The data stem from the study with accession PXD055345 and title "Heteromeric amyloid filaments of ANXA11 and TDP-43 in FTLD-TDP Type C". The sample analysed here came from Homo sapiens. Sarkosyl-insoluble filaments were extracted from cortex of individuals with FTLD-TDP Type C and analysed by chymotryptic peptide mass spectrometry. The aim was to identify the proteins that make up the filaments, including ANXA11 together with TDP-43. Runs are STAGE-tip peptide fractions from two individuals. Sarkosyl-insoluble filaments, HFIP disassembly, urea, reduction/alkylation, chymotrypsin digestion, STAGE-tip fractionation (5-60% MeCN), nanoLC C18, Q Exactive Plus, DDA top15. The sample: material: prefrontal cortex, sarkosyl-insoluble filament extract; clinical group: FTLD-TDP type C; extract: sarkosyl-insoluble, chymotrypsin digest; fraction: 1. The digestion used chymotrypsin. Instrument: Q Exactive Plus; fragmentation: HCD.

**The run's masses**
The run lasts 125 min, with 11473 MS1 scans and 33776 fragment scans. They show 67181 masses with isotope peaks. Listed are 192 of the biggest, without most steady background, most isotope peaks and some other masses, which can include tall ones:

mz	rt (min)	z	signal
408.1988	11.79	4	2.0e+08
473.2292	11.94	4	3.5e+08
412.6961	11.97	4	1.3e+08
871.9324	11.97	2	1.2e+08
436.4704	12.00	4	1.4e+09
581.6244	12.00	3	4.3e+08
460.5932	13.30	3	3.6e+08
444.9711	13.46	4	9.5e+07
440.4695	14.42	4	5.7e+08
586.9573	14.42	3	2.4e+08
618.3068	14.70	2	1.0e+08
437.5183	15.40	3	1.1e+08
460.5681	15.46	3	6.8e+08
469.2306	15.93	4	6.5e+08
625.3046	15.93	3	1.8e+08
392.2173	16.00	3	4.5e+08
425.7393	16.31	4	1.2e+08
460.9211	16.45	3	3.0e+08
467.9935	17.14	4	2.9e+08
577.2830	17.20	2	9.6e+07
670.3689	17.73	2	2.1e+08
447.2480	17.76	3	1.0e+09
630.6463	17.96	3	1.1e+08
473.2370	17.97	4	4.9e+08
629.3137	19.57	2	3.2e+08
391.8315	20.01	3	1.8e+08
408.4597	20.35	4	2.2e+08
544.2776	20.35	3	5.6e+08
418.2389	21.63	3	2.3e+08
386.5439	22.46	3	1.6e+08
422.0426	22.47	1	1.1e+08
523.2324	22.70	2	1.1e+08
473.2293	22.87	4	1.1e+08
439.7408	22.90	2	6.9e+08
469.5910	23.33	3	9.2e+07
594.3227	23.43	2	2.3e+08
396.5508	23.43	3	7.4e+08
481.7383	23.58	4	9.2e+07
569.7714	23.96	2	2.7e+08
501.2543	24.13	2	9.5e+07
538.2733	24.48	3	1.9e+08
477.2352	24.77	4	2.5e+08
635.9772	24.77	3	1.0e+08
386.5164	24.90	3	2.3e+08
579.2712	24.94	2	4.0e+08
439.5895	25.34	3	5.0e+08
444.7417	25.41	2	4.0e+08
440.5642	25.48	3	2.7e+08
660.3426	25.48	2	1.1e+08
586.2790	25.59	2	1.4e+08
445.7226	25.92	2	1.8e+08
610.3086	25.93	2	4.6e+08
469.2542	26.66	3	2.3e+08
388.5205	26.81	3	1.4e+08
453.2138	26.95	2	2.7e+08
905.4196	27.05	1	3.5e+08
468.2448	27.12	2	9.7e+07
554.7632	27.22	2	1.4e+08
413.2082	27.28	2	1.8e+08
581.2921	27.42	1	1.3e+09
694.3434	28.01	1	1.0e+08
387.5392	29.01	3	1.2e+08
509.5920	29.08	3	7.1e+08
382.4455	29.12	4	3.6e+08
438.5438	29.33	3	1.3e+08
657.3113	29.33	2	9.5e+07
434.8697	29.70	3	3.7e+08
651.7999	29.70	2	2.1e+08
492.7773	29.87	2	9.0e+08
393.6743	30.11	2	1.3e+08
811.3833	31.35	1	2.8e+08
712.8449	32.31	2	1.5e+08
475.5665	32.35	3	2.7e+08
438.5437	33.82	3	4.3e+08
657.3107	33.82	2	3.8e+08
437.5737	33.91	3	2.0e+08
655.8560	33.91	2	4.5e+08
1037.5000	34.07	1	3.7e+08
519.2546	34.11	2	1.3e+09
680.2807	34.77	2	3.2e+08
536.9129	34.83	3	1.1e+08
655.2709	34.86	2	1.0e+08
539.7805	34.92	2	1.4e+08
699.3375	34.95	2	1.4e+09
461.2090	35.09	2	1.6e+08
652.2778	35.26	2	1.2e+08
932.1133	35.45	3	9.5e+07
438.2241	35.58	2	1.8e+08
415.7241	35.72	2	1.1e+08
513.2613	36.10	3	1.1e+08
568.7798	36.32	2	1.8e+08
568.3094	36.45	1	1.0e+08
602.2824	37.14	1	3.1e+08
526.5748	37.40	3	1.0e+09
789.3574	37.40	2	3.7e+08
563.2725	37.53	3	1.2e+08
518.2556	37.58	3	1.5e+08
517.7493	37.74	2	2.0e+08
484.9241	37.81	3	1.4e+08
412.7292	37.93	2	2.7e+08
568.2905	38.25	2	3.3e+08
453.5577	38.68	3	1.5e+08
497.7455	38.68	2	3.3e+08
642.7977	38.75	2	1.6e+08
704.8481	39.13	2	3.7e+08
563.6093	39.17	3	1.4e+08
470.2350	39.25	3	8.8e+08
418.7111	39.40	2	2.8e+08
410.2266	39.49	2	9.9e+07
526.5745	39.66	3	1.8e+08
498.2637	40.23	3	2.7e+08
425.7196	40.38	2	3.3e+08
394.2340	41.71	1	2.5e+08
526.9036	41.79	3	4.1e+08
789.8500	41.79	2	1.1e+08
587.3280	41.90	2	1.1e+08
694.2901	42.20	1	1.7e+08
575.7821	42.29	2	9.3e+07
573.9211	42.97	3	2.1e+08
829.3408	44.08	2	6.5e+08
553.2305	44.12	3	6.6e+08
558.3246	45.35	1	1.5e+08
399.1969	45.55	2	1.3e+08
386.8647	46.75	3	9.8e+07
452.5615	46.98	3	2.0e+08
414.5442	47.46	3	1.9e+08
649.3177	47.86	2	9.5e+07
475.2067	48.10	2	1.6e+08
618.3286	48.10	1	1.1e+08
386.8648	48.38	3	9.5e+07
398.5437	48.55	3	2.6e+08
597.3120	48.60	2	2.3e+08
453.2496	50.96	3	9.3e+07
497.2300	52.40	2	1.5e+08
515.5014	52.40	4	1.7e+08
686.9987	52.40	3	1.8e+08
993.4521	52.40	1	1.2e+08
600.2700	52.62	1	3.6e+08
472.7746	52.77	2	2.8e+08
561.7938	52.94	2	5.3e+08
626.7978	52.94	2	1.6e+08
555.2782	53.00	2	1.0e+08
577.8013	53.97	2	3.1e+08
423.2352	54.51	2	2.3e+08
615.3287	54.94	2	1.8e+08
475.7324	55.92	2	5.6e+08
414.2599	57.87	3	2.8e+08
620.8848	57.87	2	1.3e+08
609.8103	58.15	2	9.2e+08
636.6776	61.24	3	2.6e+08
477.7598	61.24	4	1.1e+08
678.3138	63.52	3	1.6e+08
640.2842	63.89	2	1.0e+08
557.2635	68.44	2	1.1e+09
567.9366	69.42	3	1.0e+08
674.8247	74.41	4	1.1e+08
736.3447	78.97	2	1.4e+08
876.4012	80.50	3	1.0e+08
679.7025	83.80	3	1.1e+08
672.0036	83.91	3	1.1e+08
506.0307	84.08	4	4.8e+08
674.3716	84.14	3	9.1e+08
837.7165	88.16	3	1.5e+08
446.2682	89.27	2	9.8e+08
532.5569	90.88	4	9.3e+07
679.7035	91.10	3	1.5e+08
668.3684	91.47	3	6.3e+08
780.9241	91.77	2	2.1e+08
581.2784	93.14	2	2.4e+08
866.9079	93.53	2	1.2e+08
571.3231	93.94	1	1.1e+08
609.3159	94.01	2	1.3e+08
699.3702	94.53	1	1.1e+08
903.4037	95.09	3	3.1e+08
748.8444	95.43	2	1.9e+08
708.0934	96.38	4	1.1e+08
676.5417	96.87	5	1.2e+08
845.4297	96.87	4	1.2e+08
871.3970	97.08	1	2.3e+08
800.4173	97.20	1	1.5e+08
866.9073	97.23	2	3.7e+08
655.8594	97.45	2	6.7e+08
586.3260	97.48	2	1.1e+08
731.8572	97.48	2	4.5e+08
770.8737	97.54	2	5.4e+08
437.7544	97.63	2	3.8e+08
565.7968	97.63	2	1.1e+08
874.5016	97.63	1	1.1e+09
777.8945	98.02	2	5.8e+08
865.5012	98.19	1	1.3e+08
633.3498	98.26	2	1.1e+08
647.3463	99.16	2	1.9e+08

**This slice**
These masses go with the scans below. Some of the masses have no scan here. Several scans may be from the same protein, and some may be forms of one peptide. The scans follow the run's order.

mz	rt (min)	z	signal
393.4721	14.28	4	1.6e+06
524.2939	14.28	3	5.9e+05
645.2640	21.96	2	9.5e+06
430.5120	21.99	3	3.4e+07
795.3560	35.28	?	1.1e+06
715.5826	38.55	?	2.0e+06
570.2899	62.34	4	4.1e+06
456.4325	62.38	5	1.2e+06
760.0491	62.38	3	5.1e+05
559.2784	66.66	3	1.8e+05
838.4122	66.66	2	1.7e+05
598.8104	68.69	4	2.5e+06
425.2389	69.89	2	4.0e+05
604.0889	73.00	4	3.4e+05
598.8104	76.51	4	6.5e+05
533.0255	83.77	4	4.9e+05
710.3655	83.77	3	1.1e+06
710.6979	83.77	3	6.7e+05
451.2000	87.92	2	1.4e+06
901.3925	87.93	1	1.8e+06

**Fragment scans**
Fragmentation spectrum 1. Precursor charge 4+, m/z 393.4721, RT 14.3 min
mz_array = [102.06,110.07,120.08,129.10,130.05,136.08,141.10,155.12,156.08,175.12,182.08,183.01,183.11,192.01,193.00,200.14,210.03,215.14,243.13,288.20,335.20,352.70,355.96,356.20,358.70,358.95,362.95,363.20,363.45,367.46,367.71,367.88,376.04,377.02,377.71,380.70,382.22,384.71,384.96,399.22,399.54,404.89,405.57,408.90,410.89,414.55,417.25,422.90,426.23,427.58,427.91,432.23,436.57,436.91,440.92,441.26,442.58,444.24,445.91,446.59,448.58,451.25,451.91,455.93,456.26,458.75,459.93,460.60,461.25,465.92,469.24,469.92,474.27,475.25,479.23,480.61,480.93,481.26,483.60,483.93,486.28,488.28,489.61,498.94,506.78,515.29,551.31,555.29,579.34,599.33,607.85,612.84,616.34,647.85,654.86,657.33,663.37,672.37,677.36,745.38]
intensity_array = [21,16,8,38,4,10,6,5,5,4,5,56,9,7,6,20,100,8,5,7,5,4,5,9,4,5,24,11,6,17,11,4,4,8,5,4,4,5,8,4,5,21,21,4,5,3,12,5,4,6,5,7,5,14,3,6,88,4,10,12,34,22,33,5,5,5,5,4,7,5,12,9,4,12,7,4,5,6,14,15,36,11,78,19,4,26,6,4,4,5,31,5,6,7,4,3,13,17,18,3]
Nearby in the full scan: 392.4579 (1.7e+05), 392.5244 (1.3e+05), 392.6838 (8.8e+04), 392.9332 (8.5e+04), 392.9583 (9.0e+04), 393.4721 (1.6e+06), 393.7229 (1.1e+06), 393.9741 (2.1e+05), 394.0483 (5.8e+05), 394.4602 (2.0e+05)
Best hit: NLEGKKREQAERL
ID confidence: confident
Other contenders: none
From: ADP-ribosylation factor GTPase-activating protein 2 (ARFGAP2, Q8N6H7)
Peaks accounted for: y(2) (288.20), y(3) (417.25), y(4) (488.28), y(5) (616.34), y(6) (745.38), y(7)(2+) (451.25), y(8)(2+) (515.29), y(9)(2+) (579.34), y(10)(2+) (607.85), y(10)(3+) (405.57), y(11)(2+) (672.37), y(11)(3+) (448.58), y(12)(3+) (486.28), y(8)-NH3(2+) (506.78), y(11)-H2O(2+) (663.37), a(2) (200.14), immonium E (102.06)

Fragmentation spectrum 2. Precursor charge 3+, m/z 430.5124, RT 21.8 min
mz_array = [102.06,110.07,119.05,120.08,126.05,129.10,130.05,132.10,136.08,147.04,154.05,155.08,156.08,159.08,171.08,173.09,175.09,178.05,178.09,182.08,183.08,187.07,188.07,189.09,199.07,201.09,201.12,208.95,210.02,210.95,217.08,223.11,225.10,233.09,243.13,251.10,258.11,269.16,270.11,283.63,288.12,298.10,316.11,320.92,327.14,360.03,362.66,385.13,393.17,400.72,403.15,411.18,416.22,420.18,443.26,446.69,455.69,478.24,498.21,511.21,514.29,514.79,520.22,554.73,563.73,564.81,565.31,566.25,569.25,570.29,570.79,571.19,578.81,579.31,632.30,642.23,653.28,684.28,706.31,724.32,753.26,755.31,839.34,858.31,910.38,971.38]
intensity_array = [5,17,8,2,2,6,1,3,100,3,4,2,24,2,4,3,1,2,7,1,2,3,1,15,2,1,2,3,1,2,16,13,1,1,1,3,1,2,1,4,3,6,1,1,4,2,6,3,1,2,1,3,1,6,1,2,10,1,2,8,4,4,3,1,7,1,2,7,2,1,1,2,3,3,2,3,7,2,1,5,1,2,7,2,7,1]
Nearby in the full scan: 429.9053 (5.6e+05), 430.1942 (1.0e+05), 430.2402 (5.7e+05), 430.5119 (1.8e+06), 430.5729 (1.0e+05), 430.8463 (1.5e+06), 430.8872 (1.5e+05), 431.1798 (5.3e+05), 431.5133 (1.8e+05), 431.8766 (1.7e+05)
Best hit: YSEADASHC(cam)IH
ID confidence: confident
Other contenders: none
From: Calcium/calmodulin-dependent protein kinase type II subunit gamma (CAMK2G, Q13555)
Peaks accounted for: y(1) (156.08), y(2) (269.16), y(4) (566.25), y(4)(2+) (283.63), y(5) (653.28), y(5)(2+) (327.14), y(6) (724.32), y(6)(2+) (362.66), y(7) (839.34), y(7)(2+) (420.18), y(8) (910.38), y(8)(2+) (455.69), y(9)(2+) (520.22), y(10)(2+) (563.73), b(2) (251.10), y(3)-H2O (411.18), y(6)-H2O (706.31), y(8)-H2O(2+) (446.69), y(9)-H2O(2+) (511.21), y(10)-H2O(2+) (554.73), b(2)-H2O (233.09), a(2) (223.11), internal AS (159.08), internal EA-CO (173.09), internal EA-H2O (183.08), internal AD (187.07), internal SE-CO (189.09), internal SE-H2O (199.07), internal EA (201.09), internal SE (217.08), internal SH (225.10), internal ADA (258.11), internal SEA-H2O (270.11), internal SEA (288.12), internal EAD-H2O (298.10), internal EAD (316.11), internal SHC(cam) (385.13), internal SEAD (403.15), internal SHC(cam)I (498.21), immonium E (102.06), immonium H (110.07), immonium Y (136.08)

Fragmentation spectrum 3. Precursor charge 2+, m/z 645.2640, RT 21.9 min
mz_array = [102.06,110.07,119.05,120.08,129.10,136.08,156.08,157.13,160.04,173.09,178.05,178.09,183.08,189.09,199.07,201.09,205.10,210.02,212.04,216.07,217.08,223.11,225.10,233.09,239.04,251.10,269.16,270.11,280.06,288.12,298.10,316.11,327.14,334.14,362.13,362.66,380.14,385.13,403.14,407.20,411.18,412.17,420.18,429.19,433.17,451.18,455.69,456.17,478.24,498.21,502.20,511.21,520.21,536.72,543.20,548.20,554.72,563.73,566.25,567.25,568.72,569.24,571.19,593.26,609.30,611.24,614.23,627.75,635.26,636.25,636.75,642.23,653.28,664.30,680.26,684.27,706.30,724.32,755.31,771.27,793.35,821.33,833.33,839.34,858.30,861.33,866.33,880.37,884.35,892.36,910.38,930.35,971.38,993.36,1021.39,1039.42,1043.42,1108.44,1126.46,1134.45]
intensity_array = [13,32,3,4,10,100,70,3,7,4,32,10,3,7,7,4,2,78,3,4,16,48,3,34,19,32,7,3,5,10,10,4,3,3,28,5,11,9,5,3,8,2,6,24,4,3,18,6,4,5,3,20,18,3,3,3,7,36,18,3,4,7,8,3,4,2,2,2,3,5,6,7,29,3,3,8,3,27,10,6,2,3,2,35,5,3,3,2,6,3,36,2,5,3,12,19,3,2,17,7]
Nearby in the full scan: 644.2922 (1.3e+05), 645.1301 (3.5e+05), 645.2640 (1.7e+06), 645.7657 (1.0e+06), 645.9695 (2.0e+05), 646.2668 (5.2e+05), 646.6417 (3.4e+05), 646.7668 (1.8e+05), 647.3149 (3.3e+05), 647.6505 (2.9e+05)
The same neutral mass as scan 2, in a different charge state and at about the same time. Recurring here: scan 2's y(6), y(6)(2+), y(7), y(7)(2+), y(8), y(8)(2+), y(9)(2+) and y(10)(2+).
Best hit: YSEADASHC(cam)IH
ID confidence: confident
Other contenders: none
From: Calcium/calmodulin-dependent protein kinase type II subunit gamma (CAMK2G, Q13555)
Peaks accounted for: y(1) (156.08), y(2) (269.16), y(3) (429.19), y(4) (566.25), y(5) (653.28), y(5)(2+) (327.14), y(6) (724.32), y(6)(2+) (362.66), y(7) (839.34), y(7)(2+) (420.18), y(8) (910.38), y(8)(2+) (455.69), y(9) (1039.42), y(9)(2+) (520.21), y(10) (1126.46), y(10)(2+) (563.73), b(2) (251.10), b(3) (380.14), b(4) (451.18), b(8) (861.33), b(10) (1134.45), y(3)-H2O (411.18), y(7)-H2O (821.33), y(8)-H2O (892.36), y(9)-H2O(2+) (511.21), y(10)-H2O (1108.44), y(10)-H2O(2+) (554.72), b(2)-H2O (233.09), b(3)-H2O (362.13), b(4)-H2O (433.17), b(5)-H2O (548.20), a(2) (223.11), a(8) (833.33), p-NH3(2+) (636.75), internal EA-CO (173.09), internal EA-H2O (183.08), internal SE-CO (189.09), internal SE-H2O (199.07), internal EA (201.09), internal SE (217.08), internal SH (225.10), internal SEA-H2O (270.11), internal SEA (288.12), internal EAD-H2O (298.10), internal EAD (316.11), internal SHC(cam) (385.13), internal SEAD (403.14), internal SHC(cam)I (498.21), immonium E (102.06), immonium H (110.07), immonium Y (136.08)

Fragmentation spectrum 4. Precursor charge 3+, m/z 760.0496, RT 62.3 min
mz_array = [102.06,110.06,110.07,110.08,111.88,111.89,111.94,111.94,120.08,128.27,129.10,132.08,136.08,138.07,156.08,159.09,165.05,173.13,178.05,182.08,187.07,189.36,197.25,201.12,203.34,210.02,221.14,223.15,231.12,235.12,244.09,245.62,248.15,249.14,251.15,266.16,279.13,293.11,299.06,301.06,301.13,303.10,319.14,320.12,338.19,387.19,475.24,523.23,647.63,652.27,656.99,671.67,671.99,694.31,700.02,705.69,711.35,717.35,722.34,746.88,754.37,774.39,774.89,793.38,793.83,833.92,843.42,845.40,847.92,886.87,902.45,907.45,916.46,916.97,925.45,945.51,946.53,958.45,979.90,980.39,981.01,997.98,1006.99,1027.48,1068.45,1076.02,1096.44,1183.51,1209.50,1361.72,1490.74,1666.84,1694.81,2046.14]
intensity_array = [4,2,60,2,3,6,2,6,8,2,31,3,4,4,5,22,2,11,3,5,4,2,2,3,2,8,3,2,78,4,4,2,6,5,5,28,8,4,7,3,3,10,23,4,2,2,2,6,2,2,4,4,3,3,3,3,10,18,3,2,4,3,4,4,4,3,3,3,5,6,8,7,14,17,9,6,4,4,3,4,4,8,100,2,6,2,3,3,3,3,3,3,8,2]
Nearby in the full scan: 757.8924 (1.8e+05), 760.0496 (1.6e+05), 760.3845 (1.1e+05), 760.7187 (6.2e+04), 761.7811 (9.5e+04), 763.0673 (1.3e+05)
Best hit: KHPNIVRLHDSISEEGFHY
ID confidence: probable
Other contenders: none
From: Calcium/calmodulin-dependent protein kinase type II subunit gamma (CAMK2G, Q13555) (or a close relative)
Peaks accounted for: y(1) (182.08), y(2) (319.14), y(4) (523.23), y(5) (652.27), y(9) (1068.45), y(17)(2+) (1006.99), y(17)(3+) (671.67), y(18)(3+) (717.35), b(2) (266.16), y(2)-H2O (301.13), y(17)-H2O(2+) (997.98), b(2)-H2O (248.15), b(2)-NH3 (249.14), p-NH3(3+) (754.37), immonium E (102.06), immonium H (110.07), immonium F (120.08), immonium Y (136.08)

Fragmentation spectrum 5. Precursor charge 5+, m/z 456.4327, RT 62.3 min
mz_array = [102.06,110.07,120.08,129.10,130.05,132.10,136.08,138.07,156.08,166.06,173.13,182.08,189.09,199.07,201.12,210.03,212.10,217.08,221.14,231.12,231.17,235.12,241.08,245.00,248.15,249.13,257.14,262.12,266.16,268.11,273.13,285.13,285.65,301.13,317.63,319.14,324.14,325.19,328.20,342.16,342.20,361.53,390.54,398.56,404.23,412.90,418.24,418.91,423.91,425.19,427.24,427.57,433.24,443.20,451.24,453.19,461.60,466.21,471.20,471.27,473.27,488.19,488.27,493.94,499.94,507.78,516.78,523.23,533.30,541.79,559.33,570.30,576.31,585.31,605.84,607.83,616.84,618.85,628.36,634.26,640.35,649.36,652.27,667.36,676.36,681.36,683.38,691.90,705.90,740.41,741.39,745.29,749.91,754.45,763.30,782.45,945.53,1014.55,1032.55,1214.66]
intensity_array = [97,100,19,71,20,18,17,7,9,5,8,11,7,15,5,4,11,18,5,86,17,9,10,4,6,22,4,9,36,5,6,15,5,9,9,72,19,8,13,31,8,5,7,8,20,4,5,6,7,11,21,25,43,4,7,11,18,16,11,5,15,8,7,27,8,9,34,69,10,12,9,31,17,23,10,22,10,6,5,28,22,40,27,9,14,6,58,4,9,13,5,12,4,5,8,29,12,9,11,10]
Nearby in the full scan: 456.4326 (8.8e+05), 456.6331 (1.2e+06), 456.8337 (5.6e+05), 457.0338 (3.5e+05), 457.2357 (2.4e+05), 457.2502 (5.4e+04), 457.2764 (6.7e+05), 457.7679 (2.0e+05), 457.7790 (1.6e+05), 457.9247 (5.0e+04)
Same neutral mass as scan 4, at another charge and at about the same time. Shared peaks include that scan's b(2), y(1), y(2), y(4) and y(5).
Best hit: KHPNIVRLHDSISEEGFHY
ID confidence: confident
Other contenders: none
From: Calcium/calmodulin-dependent protein kinase type II subunit gamma (CAMK2G, Q13555) (or a close relative)
Peaks accounted for: y(1) (182.08), y(2) (319.14), y(3) (466.21), y(4) (523.23), y(4)(2+) (262.12), y(5) (652.27), b(2) (266.16), b(10)(2+) (605.84), b(10)(3+) (404.23), b(11)(2+) (649.36), b(11)(3+) (433.24), b(12)(2+) (705.90), b(13)(3+) (499.94), y(2)-H2O (301.13), y(5)-H2O (634.26), y(5)-H2O(2+) (317.63), y(6)-H2O (763.30), b(2)-H2O (248.15), b(2)-NH3 (249.13), b(11)-H2O(2+) (640.35), b(13)-H2O(2+) (740.41), internal PNI (325.19), internal GFH (342.16), internal EGFH (471.20), immonium E (102.06), immonium H (110.07), immonium F (120.08), immonium Y (136.08)

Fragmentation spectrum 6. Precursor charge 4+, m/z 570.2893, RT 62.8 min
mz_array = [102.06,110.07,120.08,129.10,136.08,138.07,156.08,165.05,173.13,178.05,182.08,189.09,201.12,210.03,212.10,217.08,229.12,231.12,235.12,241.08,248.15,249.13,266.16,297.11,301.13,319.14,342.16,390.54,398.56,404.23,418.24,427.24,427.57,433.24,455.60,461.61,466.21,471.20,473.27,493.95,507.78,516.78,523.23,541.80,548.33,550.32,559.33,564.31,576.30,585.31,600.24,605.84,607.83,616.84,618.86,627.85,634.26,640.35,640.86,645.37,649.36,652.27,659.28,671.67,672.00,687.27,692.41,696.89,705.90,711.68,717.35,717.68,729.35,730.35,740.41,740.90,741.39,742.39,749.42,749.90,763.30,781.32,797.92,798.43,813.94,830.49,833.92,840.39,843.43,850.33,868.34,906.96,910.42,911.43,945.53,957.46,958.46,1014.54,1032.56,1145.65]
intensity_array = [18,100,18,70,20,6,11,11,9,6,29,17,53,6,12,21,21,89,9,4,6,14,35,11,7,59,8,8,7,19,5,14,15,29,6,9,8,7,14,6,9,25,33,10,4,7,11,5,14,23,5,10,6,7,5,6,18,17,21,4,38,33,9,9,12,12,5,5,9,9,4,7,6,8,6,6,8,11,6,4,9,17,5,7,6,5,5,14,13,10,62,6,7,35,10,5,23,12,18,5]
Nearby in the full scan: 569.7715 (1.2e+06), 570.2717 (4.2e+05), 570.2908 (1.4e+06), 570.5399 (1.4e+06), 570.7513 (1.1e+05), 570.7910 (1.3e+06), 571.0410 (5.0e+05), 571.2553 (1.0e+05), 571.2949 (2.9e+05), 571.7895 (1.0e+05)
Same neutral mass as scan 5, at another charge and at about the same time. The peaks in common include scan 5's b(11)(2+), b(11)(3+), b(12)(2+), y(1), y(2), y(3), y(4) and y(5).
Best hit: KHPNIVRLHDSISEEGFHY
ID confidence: confident
Other contenders: none
From: Calcium/calmodulin-dependent protein kinase type II subunit gamma (CAMK2G, Q13555) (or a close relative)
Peaks accounted for: y(1) (182.08), y(2) (319.14), y(3) (466.21), y(4) (523.23), y(5) (652.27), y(6) (781.32), y(7) (868.34), y(16)(2+) (958.46), y(17)(3+) (671.67), y(18)(3+) (717.35), b(2) (266.16), b(9)(2+) (548.33), b(10)(2+) (605.84), b(10)(3+) (404.23), b(11)(2+) (649.36), b(11)(3+) (433.24), b(12)(2+) (705.90), b(13)(2+) (749.42), b(14)(2+) (813.94), b(16)(2+) (906.96), y(2)-H2O (301.13), y(5)-H2O (634.26), y(6)-H2O (763.30), y(7)-H2O (850.33), b(2)-H2O (248.15), b(2)-NH3 (249.13), b(11)-H2O(2+) (640.35), b(12)-H2O(2+) (696.89), b(13)-H2O(2+) (740.41), b(13)-NH3(2+) (740.90), internal SI-CO (173.13), internal SE-CO (189.09), internal SI (201.12), internal PN (212.10), internal SE (217.08), internal HP (235.12), internal GFH (342.16), internal EGFH (471.20), immonium E (102.06), immonium H (110.07), immonium F (120.08), immonium Y (136.08), b(11)-H2O(2+) 13C (640.86), y(17)(3+) 13C (672.00), y(18)(3+) 13C (717.68)

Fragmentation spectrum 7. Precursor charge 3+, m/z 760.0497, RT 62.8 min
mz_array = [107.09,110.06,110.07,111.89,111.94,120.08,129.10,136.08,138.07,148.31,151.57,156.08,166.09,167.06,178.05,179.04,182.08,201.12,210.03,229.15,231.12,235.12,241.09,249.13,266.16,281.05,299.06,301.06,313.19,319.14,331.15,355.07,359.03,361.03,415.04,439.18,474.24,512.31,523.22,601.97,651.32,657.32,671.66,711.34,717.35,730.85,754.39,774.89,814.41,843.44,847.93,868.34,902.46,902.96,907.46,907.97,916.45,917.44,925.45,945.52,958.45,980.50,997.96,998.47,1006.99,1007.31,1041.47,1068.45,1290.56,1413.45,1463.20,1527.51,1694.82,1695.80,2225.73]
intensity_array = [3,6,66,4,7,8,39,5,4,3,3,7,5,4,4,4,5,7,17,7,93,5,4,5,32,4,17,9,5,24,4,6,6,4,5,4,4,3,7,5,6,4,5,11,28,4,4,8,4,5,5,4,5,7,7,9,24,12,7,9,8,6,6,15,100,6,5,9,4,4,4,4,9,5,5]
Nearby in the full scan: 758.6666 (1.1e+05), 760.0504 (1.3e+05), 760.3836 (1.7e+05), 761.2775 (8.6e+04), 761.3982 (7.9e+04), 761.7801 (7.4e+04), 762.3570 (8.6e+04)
Same neutral mass as scan 5, at another charge. The peaks in common include that scan's b(2), y(1), y(2) and y(4).
Best hit: KHPNIVRLHDSISEEGFHY
ID confidence: probable
Other contenders: none
From: Calcium/calmodulin-dependent protein kinase type II subunit gamma (CAMK2G, Q13555) (or a close relative)
Peaks accounted for: y(1) (182.08), y(2) (319.14), y(4) (523.22), y(7) (868.34), y(9) (1068.45), y(16)(2+) (958.45), y(17)(2+) (1006.99), y(17)(3+) (671.66), y(18)(3+) (717.35), b(2) (266.16), b(17)(2+) (980.50), y(17)-NH3(2+) (998.47), b(2)-NH3 (249.13), immonium H (110.07), immonium F (120.08), immonium Y (136.08)

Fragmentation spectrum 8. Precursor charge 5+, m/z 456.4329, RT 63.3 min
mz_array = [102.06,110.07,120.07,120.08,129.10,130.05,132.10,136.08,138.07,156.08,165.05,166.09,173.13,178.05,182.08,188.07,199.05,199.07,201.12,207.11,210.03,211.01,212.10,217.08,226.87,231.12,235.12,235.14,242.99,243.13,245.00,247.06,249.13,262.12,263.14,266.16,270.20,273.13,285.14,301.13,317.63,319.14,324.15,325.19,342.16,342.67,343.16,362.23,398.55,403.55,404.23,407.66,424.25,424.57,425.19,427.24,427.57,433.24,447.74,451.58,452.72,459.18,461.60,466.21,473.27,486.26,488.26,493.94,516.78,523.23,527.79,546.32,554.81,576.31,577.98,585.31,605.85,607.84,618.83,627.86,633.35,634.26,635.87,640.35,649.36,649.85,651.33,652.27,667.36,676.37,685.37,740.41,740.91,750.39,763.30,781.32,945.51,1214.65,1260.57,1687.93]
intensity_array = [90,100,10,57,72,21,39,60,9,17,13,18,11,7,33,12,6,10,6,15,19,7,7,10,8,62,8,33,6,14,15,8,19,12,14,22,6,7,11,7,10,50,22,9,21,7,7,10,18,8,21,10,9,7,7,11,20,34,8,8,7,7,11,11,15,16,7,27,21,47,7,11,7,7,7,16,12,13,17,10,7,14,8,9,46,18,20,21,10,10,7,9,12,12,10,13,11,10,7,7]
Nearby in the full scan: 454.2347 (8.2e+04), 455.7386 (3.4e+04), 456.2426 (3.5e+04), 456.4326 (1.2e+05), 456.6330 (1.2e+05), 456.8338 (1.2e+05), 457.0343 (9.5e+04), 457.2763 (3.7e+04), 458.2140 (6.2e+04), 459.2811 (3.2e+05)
Same neutral mass as scan 6, in a different charge state. Shared peaks include scan 6's b(11)(2+), b(11)(3+), y(1), y(2), y(3), y(4), y(5) and y(6).
Best hit: KHPNIVRLHDSISEEGFHY
ID confidence: confident
Other contenders: none
From: Calcium/calmodulin-dependent protein kinase type II subunit gamma (CAMK2G, Q13555) (or a close relative)
Peaks accounted for: y(1) (182.08), y(2) (319.14), y(3) (466.21), y(4) (523.23), y(4)(2+) (262.12), y(5) (652.27), y(6) (781.32), b(2) (266.16), b(10)(2+) (605.85), b(10)(3+) (404.23), b(11)(2+) (649.36), b(11)(3+) (433.24), y(2)-H2O (301.13), y(5)-H2O (634.26), y(5)-H2O(2+) (317.63), y(6)-H2O (763.30), b(2)-NH3 (249.13), b(11)-H2O(2+) (640.35), b(13)-H2O(2+) (740.41), b(13)-NH3(2+) (740.91), internal PNI (325.19), internal GFH (342.16), immonium E (102.06), immonium H (110.07), immonium F (120.08), immonium Y (136.08)

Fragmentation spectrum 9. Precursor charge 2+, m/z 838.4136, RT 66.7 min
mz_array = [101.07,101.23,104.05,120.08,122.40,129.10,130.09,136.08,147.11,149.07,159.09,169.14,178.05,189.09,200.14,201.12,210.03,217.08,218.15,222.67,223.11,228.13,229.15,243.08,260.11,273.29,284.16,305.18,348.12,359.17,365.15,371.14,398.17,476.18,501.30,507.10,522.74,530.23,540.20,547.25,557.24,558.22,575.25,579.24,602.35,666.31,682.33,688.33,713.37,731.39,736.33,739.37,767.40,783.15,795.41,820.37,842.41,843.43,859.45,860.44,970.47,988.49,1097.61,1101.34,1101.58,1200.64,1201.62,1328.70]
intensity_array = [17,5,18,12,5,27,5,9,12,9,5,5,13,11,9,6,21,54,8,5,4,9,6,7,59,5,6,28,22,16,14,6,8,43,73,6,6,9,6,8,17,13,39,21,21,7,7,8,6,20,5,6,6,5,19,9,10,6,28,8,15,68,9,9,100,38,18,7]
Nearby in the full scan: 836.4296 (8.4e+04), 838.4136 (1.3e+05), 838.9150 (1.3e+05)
Best hit: SEMQVIEQETPVSAK
ID confidence: confident
Other contenders: none
From: ADP-ribosylation factor GTPase-activating protein 2 (ARFGAP2, Q8N6H7)
Peaks accounted for: y(1) (147.11), y(2) (218.15), y(3) (305.18), y(5) (501.30), y(6) (602.35), y(7) (731.39), y(8) (859.45), y(9) (988.49), y(10) (1101.58), y(11) (1200.64), y(12) (1328.70), b(2) (217.08), b(3) (348.12), b(4) (476.18), b(5) (575.25), b(6) (688.33), y(1)-H2O (129.10), y(1)-NH3 (130.09), y(2)-H2O (200.14), y(2)-NH3 (201.12), y(9)-H2O (970.47), b(5)-H2O (557.24), b(5)-NH3 (558.22), a(2) (189.09), a(5) (547.25), internal QV (228.13), internal MQ (260.11), internal PVS (284.16), internal MQV (359.17), immonium Q (101.07), immonium M (104.05)

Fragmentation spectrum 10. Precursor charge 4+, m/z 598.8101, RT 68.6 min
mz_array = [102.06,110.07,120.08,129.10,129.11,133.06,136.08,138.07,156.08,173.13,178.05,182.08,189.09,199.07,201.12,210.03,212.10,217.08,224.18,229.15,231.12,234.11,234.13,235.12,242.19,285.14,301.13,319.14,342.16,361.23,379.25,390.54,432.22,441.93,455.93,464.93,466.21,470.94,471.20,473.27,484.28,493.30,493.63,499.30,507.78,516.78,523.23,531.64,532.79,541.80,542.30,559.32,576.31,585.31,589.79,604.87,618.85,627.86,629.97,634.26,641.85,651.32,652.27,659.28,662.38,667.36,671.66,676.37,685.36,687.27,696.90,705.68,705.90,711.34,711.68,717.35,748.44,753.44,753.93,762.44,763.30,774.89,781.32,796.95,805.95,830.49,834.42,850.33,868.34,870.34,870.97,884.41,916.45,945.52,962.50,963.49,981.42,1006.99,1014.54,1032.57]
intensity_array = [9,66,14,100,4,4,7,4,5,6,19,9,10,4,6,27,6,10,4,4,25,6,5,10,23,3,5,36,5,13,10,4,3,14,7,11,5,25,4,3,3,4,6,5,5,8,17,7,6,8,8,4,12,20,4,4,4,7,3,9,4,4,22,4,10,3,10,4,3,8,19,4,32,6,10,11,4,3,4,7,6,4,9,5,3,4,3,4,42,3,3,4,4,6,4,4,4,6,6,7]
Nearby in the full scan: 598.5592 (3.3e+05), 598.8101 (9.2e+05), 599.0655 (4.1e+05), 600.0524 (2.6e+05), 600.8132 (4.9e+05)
Best hit: LKHPNIVRLHDSISEEGFHY selected as M+1
ID confidence: confident
Other contenders: none
From: Calcium/calmodulin-dependent protein kinase type II subunit gamma (CAMK2G, Q13555) (or a close relative)
Peaks accounted for: y(1) (182.08), y(2) (319.14), y(3) (466.21), y(4) (523.23), y(5) (652.27), y(6) (781.32), y(7) (868.34), y(8) (981.42), y(17)(2+) (1006.99), y(17)(3+) (671.66), y(18)(3+) (717.35), b(2) (242.19), b(3) (379.25), b(10)(2+) (604.87), b(11)(2+) (662.38), b(11)(3+) (441.93), b(12)(2+) (705.90), b(12)(3+) (470.94), b(13)(2+) (762.44), b(14)(2+) (805.95), y(2)-H2O (301.13), y(5)-H2O (634.26), y(6)-H2O (763.30), y(7)-H2O (850.33), b(2)-H2O (224.18), b(3)-H2O (361.23), b(12)-H2O(2+) (696.90), b(13)-H2O(2+) (753.44), b(13)-NH3(2+) (753.93), b(14)-H2O(2+) (796.95), internal SI-CO (173.13), internal SE-CO (189.09), internal SE-H2O (199.07), internal SI (201.12), internal PN (212.10), internal SE (217.08), internal HP (235.12), internal FH (285.14), internal GFH (342.16), internal EGFH (471.20), immonium E (102.06), immonium H (110.07), immonium F (120.08), immonium R (129.11), immonium Y (136.08)

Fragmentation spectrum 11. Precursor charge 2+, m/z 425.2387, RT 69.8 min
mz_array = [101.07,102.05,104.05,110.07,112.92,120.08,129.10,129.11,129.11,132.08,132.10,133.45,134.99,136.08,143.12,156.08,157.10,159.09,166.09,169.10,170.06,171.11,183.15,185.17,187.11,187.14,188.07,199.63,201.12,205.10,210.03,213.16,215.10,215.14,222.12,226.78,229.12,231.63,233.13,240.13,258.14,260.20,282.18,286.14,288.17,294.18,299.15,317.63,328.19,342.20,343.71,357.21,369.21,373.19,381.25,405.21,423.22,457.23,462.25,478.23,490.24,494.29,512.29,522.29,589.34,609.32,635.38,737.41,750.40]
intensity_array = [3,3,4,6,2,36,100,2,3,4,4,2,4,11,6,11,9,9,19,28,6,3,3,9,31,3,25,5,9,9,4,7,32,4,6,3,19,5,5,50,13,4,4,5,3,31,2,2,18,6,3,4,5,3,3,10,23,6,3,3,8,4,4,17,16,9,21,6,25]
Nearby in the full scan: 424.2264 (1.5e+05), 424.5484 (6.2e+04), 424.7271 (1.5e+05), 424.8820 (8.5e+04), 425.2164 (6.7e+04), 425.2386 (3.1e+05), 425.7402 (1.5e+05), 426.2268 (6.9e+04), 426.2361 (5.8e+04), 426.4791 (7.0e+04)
Best hit: VDLVEKF
ID confidence: confident
Other contenders: none
From: Acidic fibroblast growth factor intracellular-binding protein (FIBP, O43427)
Peaks accounted for: y(1) (166.09), y(2) (294.18), y(3) (423.22), y(4) (522.29), y(5) (635.38), y(6) (750.40), b(2) (215.10), b(3) (328.19), y(3)-H2O (405.21), a(2) (187.11), internal LVE (342.20), internal VEK (357.21), internal DLVE (457.23), immonium E (102.05), immonium F (120.08)

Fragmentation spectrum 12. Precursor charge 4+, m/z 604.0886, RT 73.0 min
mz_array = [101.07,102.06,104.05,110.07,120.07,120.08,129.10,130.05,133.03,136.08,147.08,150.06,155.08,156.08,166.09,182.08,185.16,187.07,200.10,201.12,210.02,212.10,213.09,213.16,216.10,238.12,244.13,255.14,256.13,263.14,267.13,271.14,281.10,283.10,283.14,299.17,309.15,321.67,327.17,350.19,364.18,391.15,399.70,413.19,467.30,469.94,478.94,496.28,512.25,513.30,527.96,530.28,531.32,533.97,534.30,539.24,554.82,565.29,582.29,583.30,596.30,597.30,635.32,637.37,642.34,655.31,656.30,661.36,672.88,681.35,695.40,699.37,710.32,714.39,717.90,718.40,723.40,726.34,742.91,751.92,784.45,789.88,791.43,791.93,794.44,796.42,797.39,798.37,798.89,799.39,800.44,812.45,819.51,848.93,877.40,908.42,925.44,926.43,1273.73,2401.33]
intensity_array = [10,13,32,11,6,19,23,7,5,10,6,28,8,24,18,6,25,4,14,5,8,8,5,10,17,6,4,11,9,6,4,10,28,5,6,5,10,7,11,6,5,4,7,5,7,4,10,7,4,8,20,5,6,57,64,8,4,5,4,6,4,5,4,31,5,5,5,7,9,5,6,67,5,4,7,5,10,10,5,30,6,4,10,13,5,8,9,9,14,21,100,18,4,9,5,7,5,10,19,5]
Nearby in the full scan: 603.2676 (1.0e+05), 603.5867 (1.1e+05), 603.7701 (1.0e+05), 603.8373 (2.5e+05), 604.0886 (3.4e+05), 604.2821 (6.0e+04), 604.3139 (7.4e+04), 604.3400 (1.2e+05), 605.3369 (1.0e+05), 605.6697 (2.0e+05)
Best hit: KTSPVEGLPGTAPDLEKRKQIF selected as M+2
ID confidence: confident
Other contenders: none
From: Plasma membrane calcium-transporting ATPase 2 (ATP2B2, Q01814)
Peaks accounted for: y(1) (166.09), y(6) (819.51), y(8)(2+) (531.32), y(10) (1273.73), y(10)(2+) (637.37), y(11)(2+) (672.88), y(12)(2+) (723.40), y(13)(2+) (751.92), y(14)(2+) (800.44), y(14)(3+) (533.97), b(5) (513.30), b(6) (642.34), b(6)(2+) (321.67), b(7) (699.37), b(7)(2+) (350.19), b(8) (812.45), y(12)-H2O(2+) (714.39), y(13)-H2O(2+) (742.91), y(14)-H2O(2+) (791.43), y(14)-NH3(2+) (791.93), b(3)-H2O (299.17), b(5)-NH3 (496.28), b(7)-H2O (681.35), b(8)-H2O (794.44), a(8) (784.45), internal PG (155.08), internal EG (187.07), internal PD (213.09), internal PGT-H2O (238.12), internal PGT (256.13), internal PGTAPD (539.24), immonium Q (101.07), immonium E (102.06), immonium F (120.08), y(14)(3+) 13C (534.30)

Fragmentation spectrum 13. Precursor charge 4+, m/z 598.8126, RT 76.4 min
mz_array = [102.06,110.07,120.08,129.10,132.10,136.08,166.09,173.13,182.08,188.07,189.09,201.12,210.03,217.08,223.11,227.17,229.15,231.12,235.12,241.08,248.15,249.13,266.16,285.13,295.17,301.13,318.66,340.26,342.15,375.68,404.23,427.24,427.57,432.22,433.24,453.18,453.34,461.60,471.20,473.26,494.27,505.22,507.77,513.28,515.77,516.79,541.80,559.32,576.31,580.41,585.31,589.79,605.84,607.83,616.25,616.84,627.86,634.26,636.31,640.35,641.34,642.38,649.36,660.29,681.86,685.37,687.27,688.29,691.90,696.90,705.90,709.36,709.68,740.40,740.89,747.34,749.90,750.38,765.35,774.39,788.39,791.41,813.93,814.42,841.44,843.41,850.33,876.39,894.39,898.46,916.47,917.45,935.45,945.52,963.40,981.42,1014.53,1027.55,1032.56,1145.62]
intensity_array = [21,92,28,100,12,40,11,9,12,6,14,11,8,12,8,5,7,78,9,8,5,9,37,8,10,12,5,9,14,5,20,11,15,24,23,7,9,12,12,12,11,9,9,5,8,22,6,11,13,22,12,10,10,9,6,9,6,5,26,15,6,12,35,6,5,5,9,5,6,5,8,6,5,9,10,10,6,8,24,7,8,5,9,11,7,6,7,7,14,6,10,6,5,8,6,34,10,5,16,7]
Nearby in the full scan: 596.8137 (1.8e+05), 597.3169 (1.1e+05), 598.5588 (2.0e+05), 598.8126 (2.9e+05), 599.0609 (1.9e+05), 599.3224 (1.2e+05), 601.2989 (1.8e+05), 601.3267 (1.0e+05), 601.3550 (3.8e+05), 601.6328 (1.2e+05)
Best hit: KHPNIVRLHDSISEEGFHYL selected as M+1
ID confidence: confident
Other contenders: none
From: Calcium/calmodulin-dependent protein kinase type II subunit gamma (CAMK2G, Q13555) (or a close relative)
Peaks accounted for: y(1) (132.10), y(2) (295.17), y(3) (432.22), y(5) (636.31), y(5)(2+) (318.66), y(6) (765.35), y(7) (894.39), y(8) (981.42), y(18)(3+) (709.36), b(2) (266.16), b(10)(2+) (605.84), b(10)(3+) (404.23), b(11)(2+) (649.36), b(11)(3+) (433.24), b(12)(2+) (705.90), b(14)(2+) (813.93), y(6)-H2O (747.34), y(7)-H2O (876.39), y(8)-H2O (963.40), b(2)-H2O (248.15), b(2)-NH3 (249.13), b(11)-H2O(2+) (640.35), b(12)-H2O(2+) (696.90), b(13)-H2O(2+) (740.40), b(13)-NH3(2+) (740.89), b(16)-NH3(2+) (898.46), internal SI-CO (173.13), internal SE-CO (189.09), internal SI (201.12), internal SE (217.08), internal HP (235.12), internal FH (285.13), internal HY (301.13), internal GFH (342.15), internal EGFH (471.20), internal GFHY (505.22), immonium E (102.06), immonium H (110.07), immonium F (120.08), immonium Y (136.08)

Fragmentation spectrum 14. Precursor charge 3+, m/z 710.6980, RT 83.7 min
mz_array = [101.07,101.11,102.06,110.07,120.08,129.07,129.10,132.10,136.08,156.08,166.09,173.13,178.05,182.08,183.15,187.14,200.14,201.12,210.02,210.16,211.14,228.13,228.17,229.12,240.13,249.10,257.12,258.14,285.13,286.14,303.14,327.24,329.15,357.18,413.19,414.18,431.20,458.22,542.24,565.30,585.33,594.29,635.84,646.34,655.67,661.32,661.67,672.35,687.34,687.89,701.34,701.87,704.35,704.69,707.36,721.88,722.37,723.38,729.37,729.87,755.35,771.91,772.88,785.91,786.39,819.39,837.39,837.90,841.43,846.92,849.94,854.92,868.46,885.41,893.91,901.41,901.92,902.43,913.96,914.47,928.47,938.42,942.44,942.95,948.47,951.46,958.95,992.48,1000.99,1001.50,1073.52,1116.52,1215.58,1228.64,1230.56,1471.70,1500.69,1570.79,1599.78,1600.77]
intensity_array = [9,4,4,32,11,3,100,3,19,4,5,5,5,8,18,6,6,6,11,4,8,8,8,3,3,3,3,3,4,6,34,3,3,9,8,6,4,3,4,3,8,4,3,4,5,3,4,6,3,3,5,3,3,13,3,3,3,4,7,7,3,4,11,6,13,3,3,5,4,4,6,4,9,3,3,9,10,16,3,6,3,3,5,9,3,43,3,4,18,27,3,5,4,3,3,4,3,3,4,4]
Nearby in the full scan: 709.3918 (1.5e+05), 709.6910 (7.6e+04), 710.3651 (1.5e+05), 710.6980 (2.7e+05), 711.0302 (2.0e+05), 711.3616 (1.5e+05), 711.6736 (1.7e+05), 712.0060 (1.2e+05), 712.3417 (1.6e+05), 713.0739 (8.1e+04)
Best hit: KVVEEMRGSLVDNIQQHF selected as M+1
ID confidence: confident
Other contenders: none
From: Acidic fibroblast growth factor intracellular-binding protein (FIBP, O43427)
Peaks accounted for: y(1) (166.09), y(2) (303.14), y(3) (431.20), y(5) (672.35), y(6) (786.39), y(7) (901.41), y(12)(2+) (707.36), y(13)(2+) (772.88), y(14)(2+) (837.39), y(15)(2+) (901.92), y(16)(2+) (951.46), y(17)(2+) (1000.99), b(2) (228.17), b(3) (327.24), b(5) (585.33), b(10)(2+) (565.30), b(13)(2+) (729.37), b(14)(2+) (785.91), b(15)(2+) (849.94), b(16)(2+) (913.96), y(2)-H2O (285.13), y(3)-H2O (413.19), y(3)-NH3 (414.18), y(4)-NH3 (542.24), y(16)-H2O(2+) (942.44), y(16)-NH3(2+) (942.95), y(17)-NH3(2+) (992.48), b(2)-H2O (210.16), b(2)-NH3 (211.14), b(15)-NH3(2+) (841.43), a(1) (101.11), p-H2O(3+) (704.35), p-NH3(3+) (704.69), internal SL-CO (173.13), internal NI-CO (200.14), internal SL (201.12), internal NI (228.13), internal VE (229.12), internal GSL-H2O (240.13), internal QQ (257.12), internal GSL (258.14), immonium Q (101.07), immonium E (102.06), immonium H (110.07), immonium F (120.08), b(13)(2+) 13C (729.87), y(14)(2+) 13C (837.90), y(15)(2+) 13C (902.43), b(16)(2+) 13C (914.47), y(17)(2+) 13C (1001.50)

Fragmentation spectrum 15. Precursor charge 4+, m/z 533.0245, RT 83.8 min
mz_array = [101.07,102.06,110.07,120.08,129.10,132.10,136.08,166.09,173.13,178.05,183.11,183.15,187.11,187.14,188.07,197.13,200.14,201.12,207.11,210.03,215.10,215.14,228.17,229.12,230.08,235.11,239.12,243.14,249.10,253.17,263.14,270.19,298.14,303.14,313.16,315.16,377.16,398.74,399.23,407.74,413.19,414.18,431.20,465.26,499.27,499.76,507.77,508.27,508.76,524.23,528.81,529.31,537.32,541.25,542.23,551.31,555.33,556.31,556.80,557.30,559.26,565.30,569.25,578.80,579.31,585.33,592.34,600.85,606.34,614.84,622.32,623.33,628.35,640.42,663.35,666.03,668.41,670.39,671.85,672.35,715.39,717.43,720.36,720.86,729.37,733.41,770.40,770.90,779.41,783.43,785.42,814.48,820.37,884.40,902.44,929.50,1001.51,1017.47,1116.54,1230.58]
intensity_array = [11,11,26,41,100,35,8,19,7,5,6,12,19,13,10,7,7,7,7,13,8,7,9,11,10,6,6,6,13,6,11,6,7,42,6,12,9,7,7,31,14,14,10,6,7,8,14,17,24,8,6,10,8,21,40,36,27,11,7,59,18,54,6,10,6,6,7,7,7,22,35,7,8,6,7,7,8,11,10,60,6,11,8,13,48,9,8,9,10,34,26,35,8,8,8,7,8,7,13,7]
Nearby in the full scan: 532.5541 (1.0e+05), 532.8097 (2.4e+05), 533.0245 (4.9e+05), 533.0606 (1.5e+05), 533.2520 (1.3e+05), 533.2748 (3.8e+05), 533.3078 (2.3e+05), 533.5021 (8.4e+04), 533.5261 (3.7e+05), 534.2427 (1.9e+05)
Best hit: KVVEEMRGSLVDNIQQHF
ID confidence: confident
Other contenders: none
From: Acidic fibroblast growth factor intracellular-binding protein (FIBP, O43427)
Peaks accounted for: y(1) (166.09), y(2) (303.14), y(3) (431.20), y(4) (559.26), y(5) (672.35), b(2) (228.17), b(5) (585.33), b(8) (929.50), b(9)(2+) (508.76), b(10)(2+) (565.30), b(11)(2+) (614.84), b(13)(2+) (729.37), y(3)-H2O (413.19), y(3)-NH3 (414.18), y(4)-H2O (541.25), y(4)-NH3 (542.23), y(7)-NH3 (884.40), b(9)-H2O(2+) (499.76), b(10)-H2O(2+) (556.31), b(10)-NH3(2+) (556.80), b(11)-NH3(2+) (606.34), b(12)-H2O(2+) (663.35), b(13)-H2O(2+) (720.36), b(13)-NH3(2+) (720.86), immonium Q (101.07), immonium E (102.06), immonium H (110.07), immonium F (120.08)

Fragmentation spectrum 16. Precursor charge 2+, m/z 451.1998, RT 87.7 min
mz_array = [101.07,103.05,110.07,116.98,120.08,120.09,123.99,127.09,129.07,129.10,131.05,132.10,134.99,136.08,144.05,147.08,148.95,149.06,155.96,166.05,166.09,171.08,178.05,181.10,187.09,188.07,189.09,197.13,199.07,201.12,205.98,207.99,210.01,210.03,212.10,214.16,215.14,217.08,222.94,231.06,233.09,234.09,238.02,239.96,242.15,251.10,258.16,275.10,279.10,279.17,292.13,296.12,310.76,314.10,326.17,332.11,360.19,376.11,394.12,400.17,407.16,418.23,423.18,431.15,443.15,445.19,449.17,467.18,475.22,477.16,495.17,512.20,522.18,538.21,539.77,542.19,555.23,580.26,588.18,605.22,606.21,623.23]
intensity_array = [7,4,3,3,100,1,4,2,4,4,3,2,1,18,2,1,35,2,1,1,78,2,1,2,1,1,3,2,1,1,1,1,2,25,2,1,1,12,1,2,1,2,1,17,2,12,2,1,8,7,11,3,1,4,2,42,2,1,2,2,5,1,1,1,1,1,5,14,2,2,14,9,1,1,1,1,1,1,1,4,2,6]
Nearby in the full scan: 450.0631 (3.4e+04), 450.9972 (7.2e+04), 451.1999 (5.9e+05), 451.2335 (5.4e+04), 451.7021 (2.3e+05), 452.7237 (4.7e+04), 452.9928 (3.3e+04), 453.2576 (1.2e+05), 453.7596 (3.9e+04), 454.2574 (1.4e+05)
Best hit: TDDYQLF
ID confidence: probable
Other contenders: none
From: Calcium/calmodulin-dependent protein kinase type II subunit gamma (CAMK2G, Q13555)
Peaks accounted for: y(1) (166.09), y(2) (279.17), b(2) (217.08), b(3) (332.11), b(4) (495.17), b(5) (623.23), b(2)-H2O (199.07), b(3)-H2O (314.10), b(4)-H2O (477.16), b(5)-H2O (605.22), b(5)-NH3 (606.21), a(2) (189.09), a(4) (467.18), internal QL-CO (214.16), internal DD (231.06), internal QL (242.15), internal DY-CO (251.10), internal DY (279.10), internal YQ (292.13), internal DDY (394.12), internal DYQ (407.16), internal DDYQ (522.18), immonium Q (101.07), immonium F (120.08), immonium Y (136.08)

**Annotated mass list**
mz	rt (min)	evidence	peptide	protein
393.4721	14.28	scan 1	NLEGKKREQAERL	ARFGAP2
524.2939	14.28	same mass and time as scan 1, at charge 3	NLEGKKREQAERL	ARFGAP2
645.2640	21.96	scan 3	YSEADASHC(cam)IH	CAMK2G
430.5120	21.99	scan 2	YSEADASHC(cam)IH	CAMK2G
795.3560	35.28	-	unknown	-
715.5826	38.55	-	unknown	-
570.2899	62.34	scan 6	KHPNIVRLHDSISEEGFHY	CAMK2G (or a close relative)
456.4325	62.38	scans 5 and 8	KHPNIVRLHDSISEEGFHY	CAMK2G (or a close relative)
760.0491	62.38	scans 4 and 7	KHPNIVRLHDSISEEGFHY	CAMK2G (or a close relative)
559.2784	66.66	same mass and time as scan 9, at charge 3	SEMQVIEQETPVSAK	ARFGAP2
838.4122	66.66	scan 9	SEMQVIEQETPVSAK	ARFGAP2
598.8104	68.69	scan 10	LKHPNIVRLHDSISEEGFHY selected as M+1	CAMK2G (or a close relative)
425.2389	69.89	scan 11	VDLVEKF	FIBP
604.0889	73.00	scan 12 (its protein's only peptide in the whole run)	KTSPVEGLPGTAPDLEKRKQIF selected as M+2	ATP2B2 (rests on one peptide)
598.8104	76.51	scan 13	KHPNIVRLHDSISEEGFHYL selected as M+1	CAMK2G (or a close relative)
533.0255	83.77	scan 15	KVVEEMRGSLVDNIQQHF	FIBP
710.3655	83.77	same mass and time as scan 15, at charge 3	KVVEEMRGSLVDNIQQHF	FIBP
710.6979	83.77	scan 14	KVVEEMRGSLVDNIQQHF selected as M+1	FIBP
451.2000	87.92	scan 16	TDDYQLF	CAMK2G
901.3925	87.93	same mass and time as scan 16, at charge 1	TDDYQLF	CAMK2G

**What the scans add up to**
- Scans 1 and 9: 2 peptides of ADP-ribosylation factor GTPase-activating protein 2 (ARFGAP2, Q8N6H7). These scans cover residues 294-306 and 322-336 of its 521 residues.
- Scans 2, 3, 4, 5, 6, 7, 8, 10, 13 and 16: 5 peptides of Calcium/calmodulin-dependent protein kinase type II subunit gamma (CAMK2G, Q13555). These scans cover residues 11-17, 68-88 and 108-118 of its 558 residues. 3 of the peptides could also come from a close relative.
- Scans 11, 14 and 15: 2 peptides of Acidic fibroblast growth factor intracellular-binding protein (FIBP, O43427). These scans cover residues 146-163 and 304-310 of its 364 residues.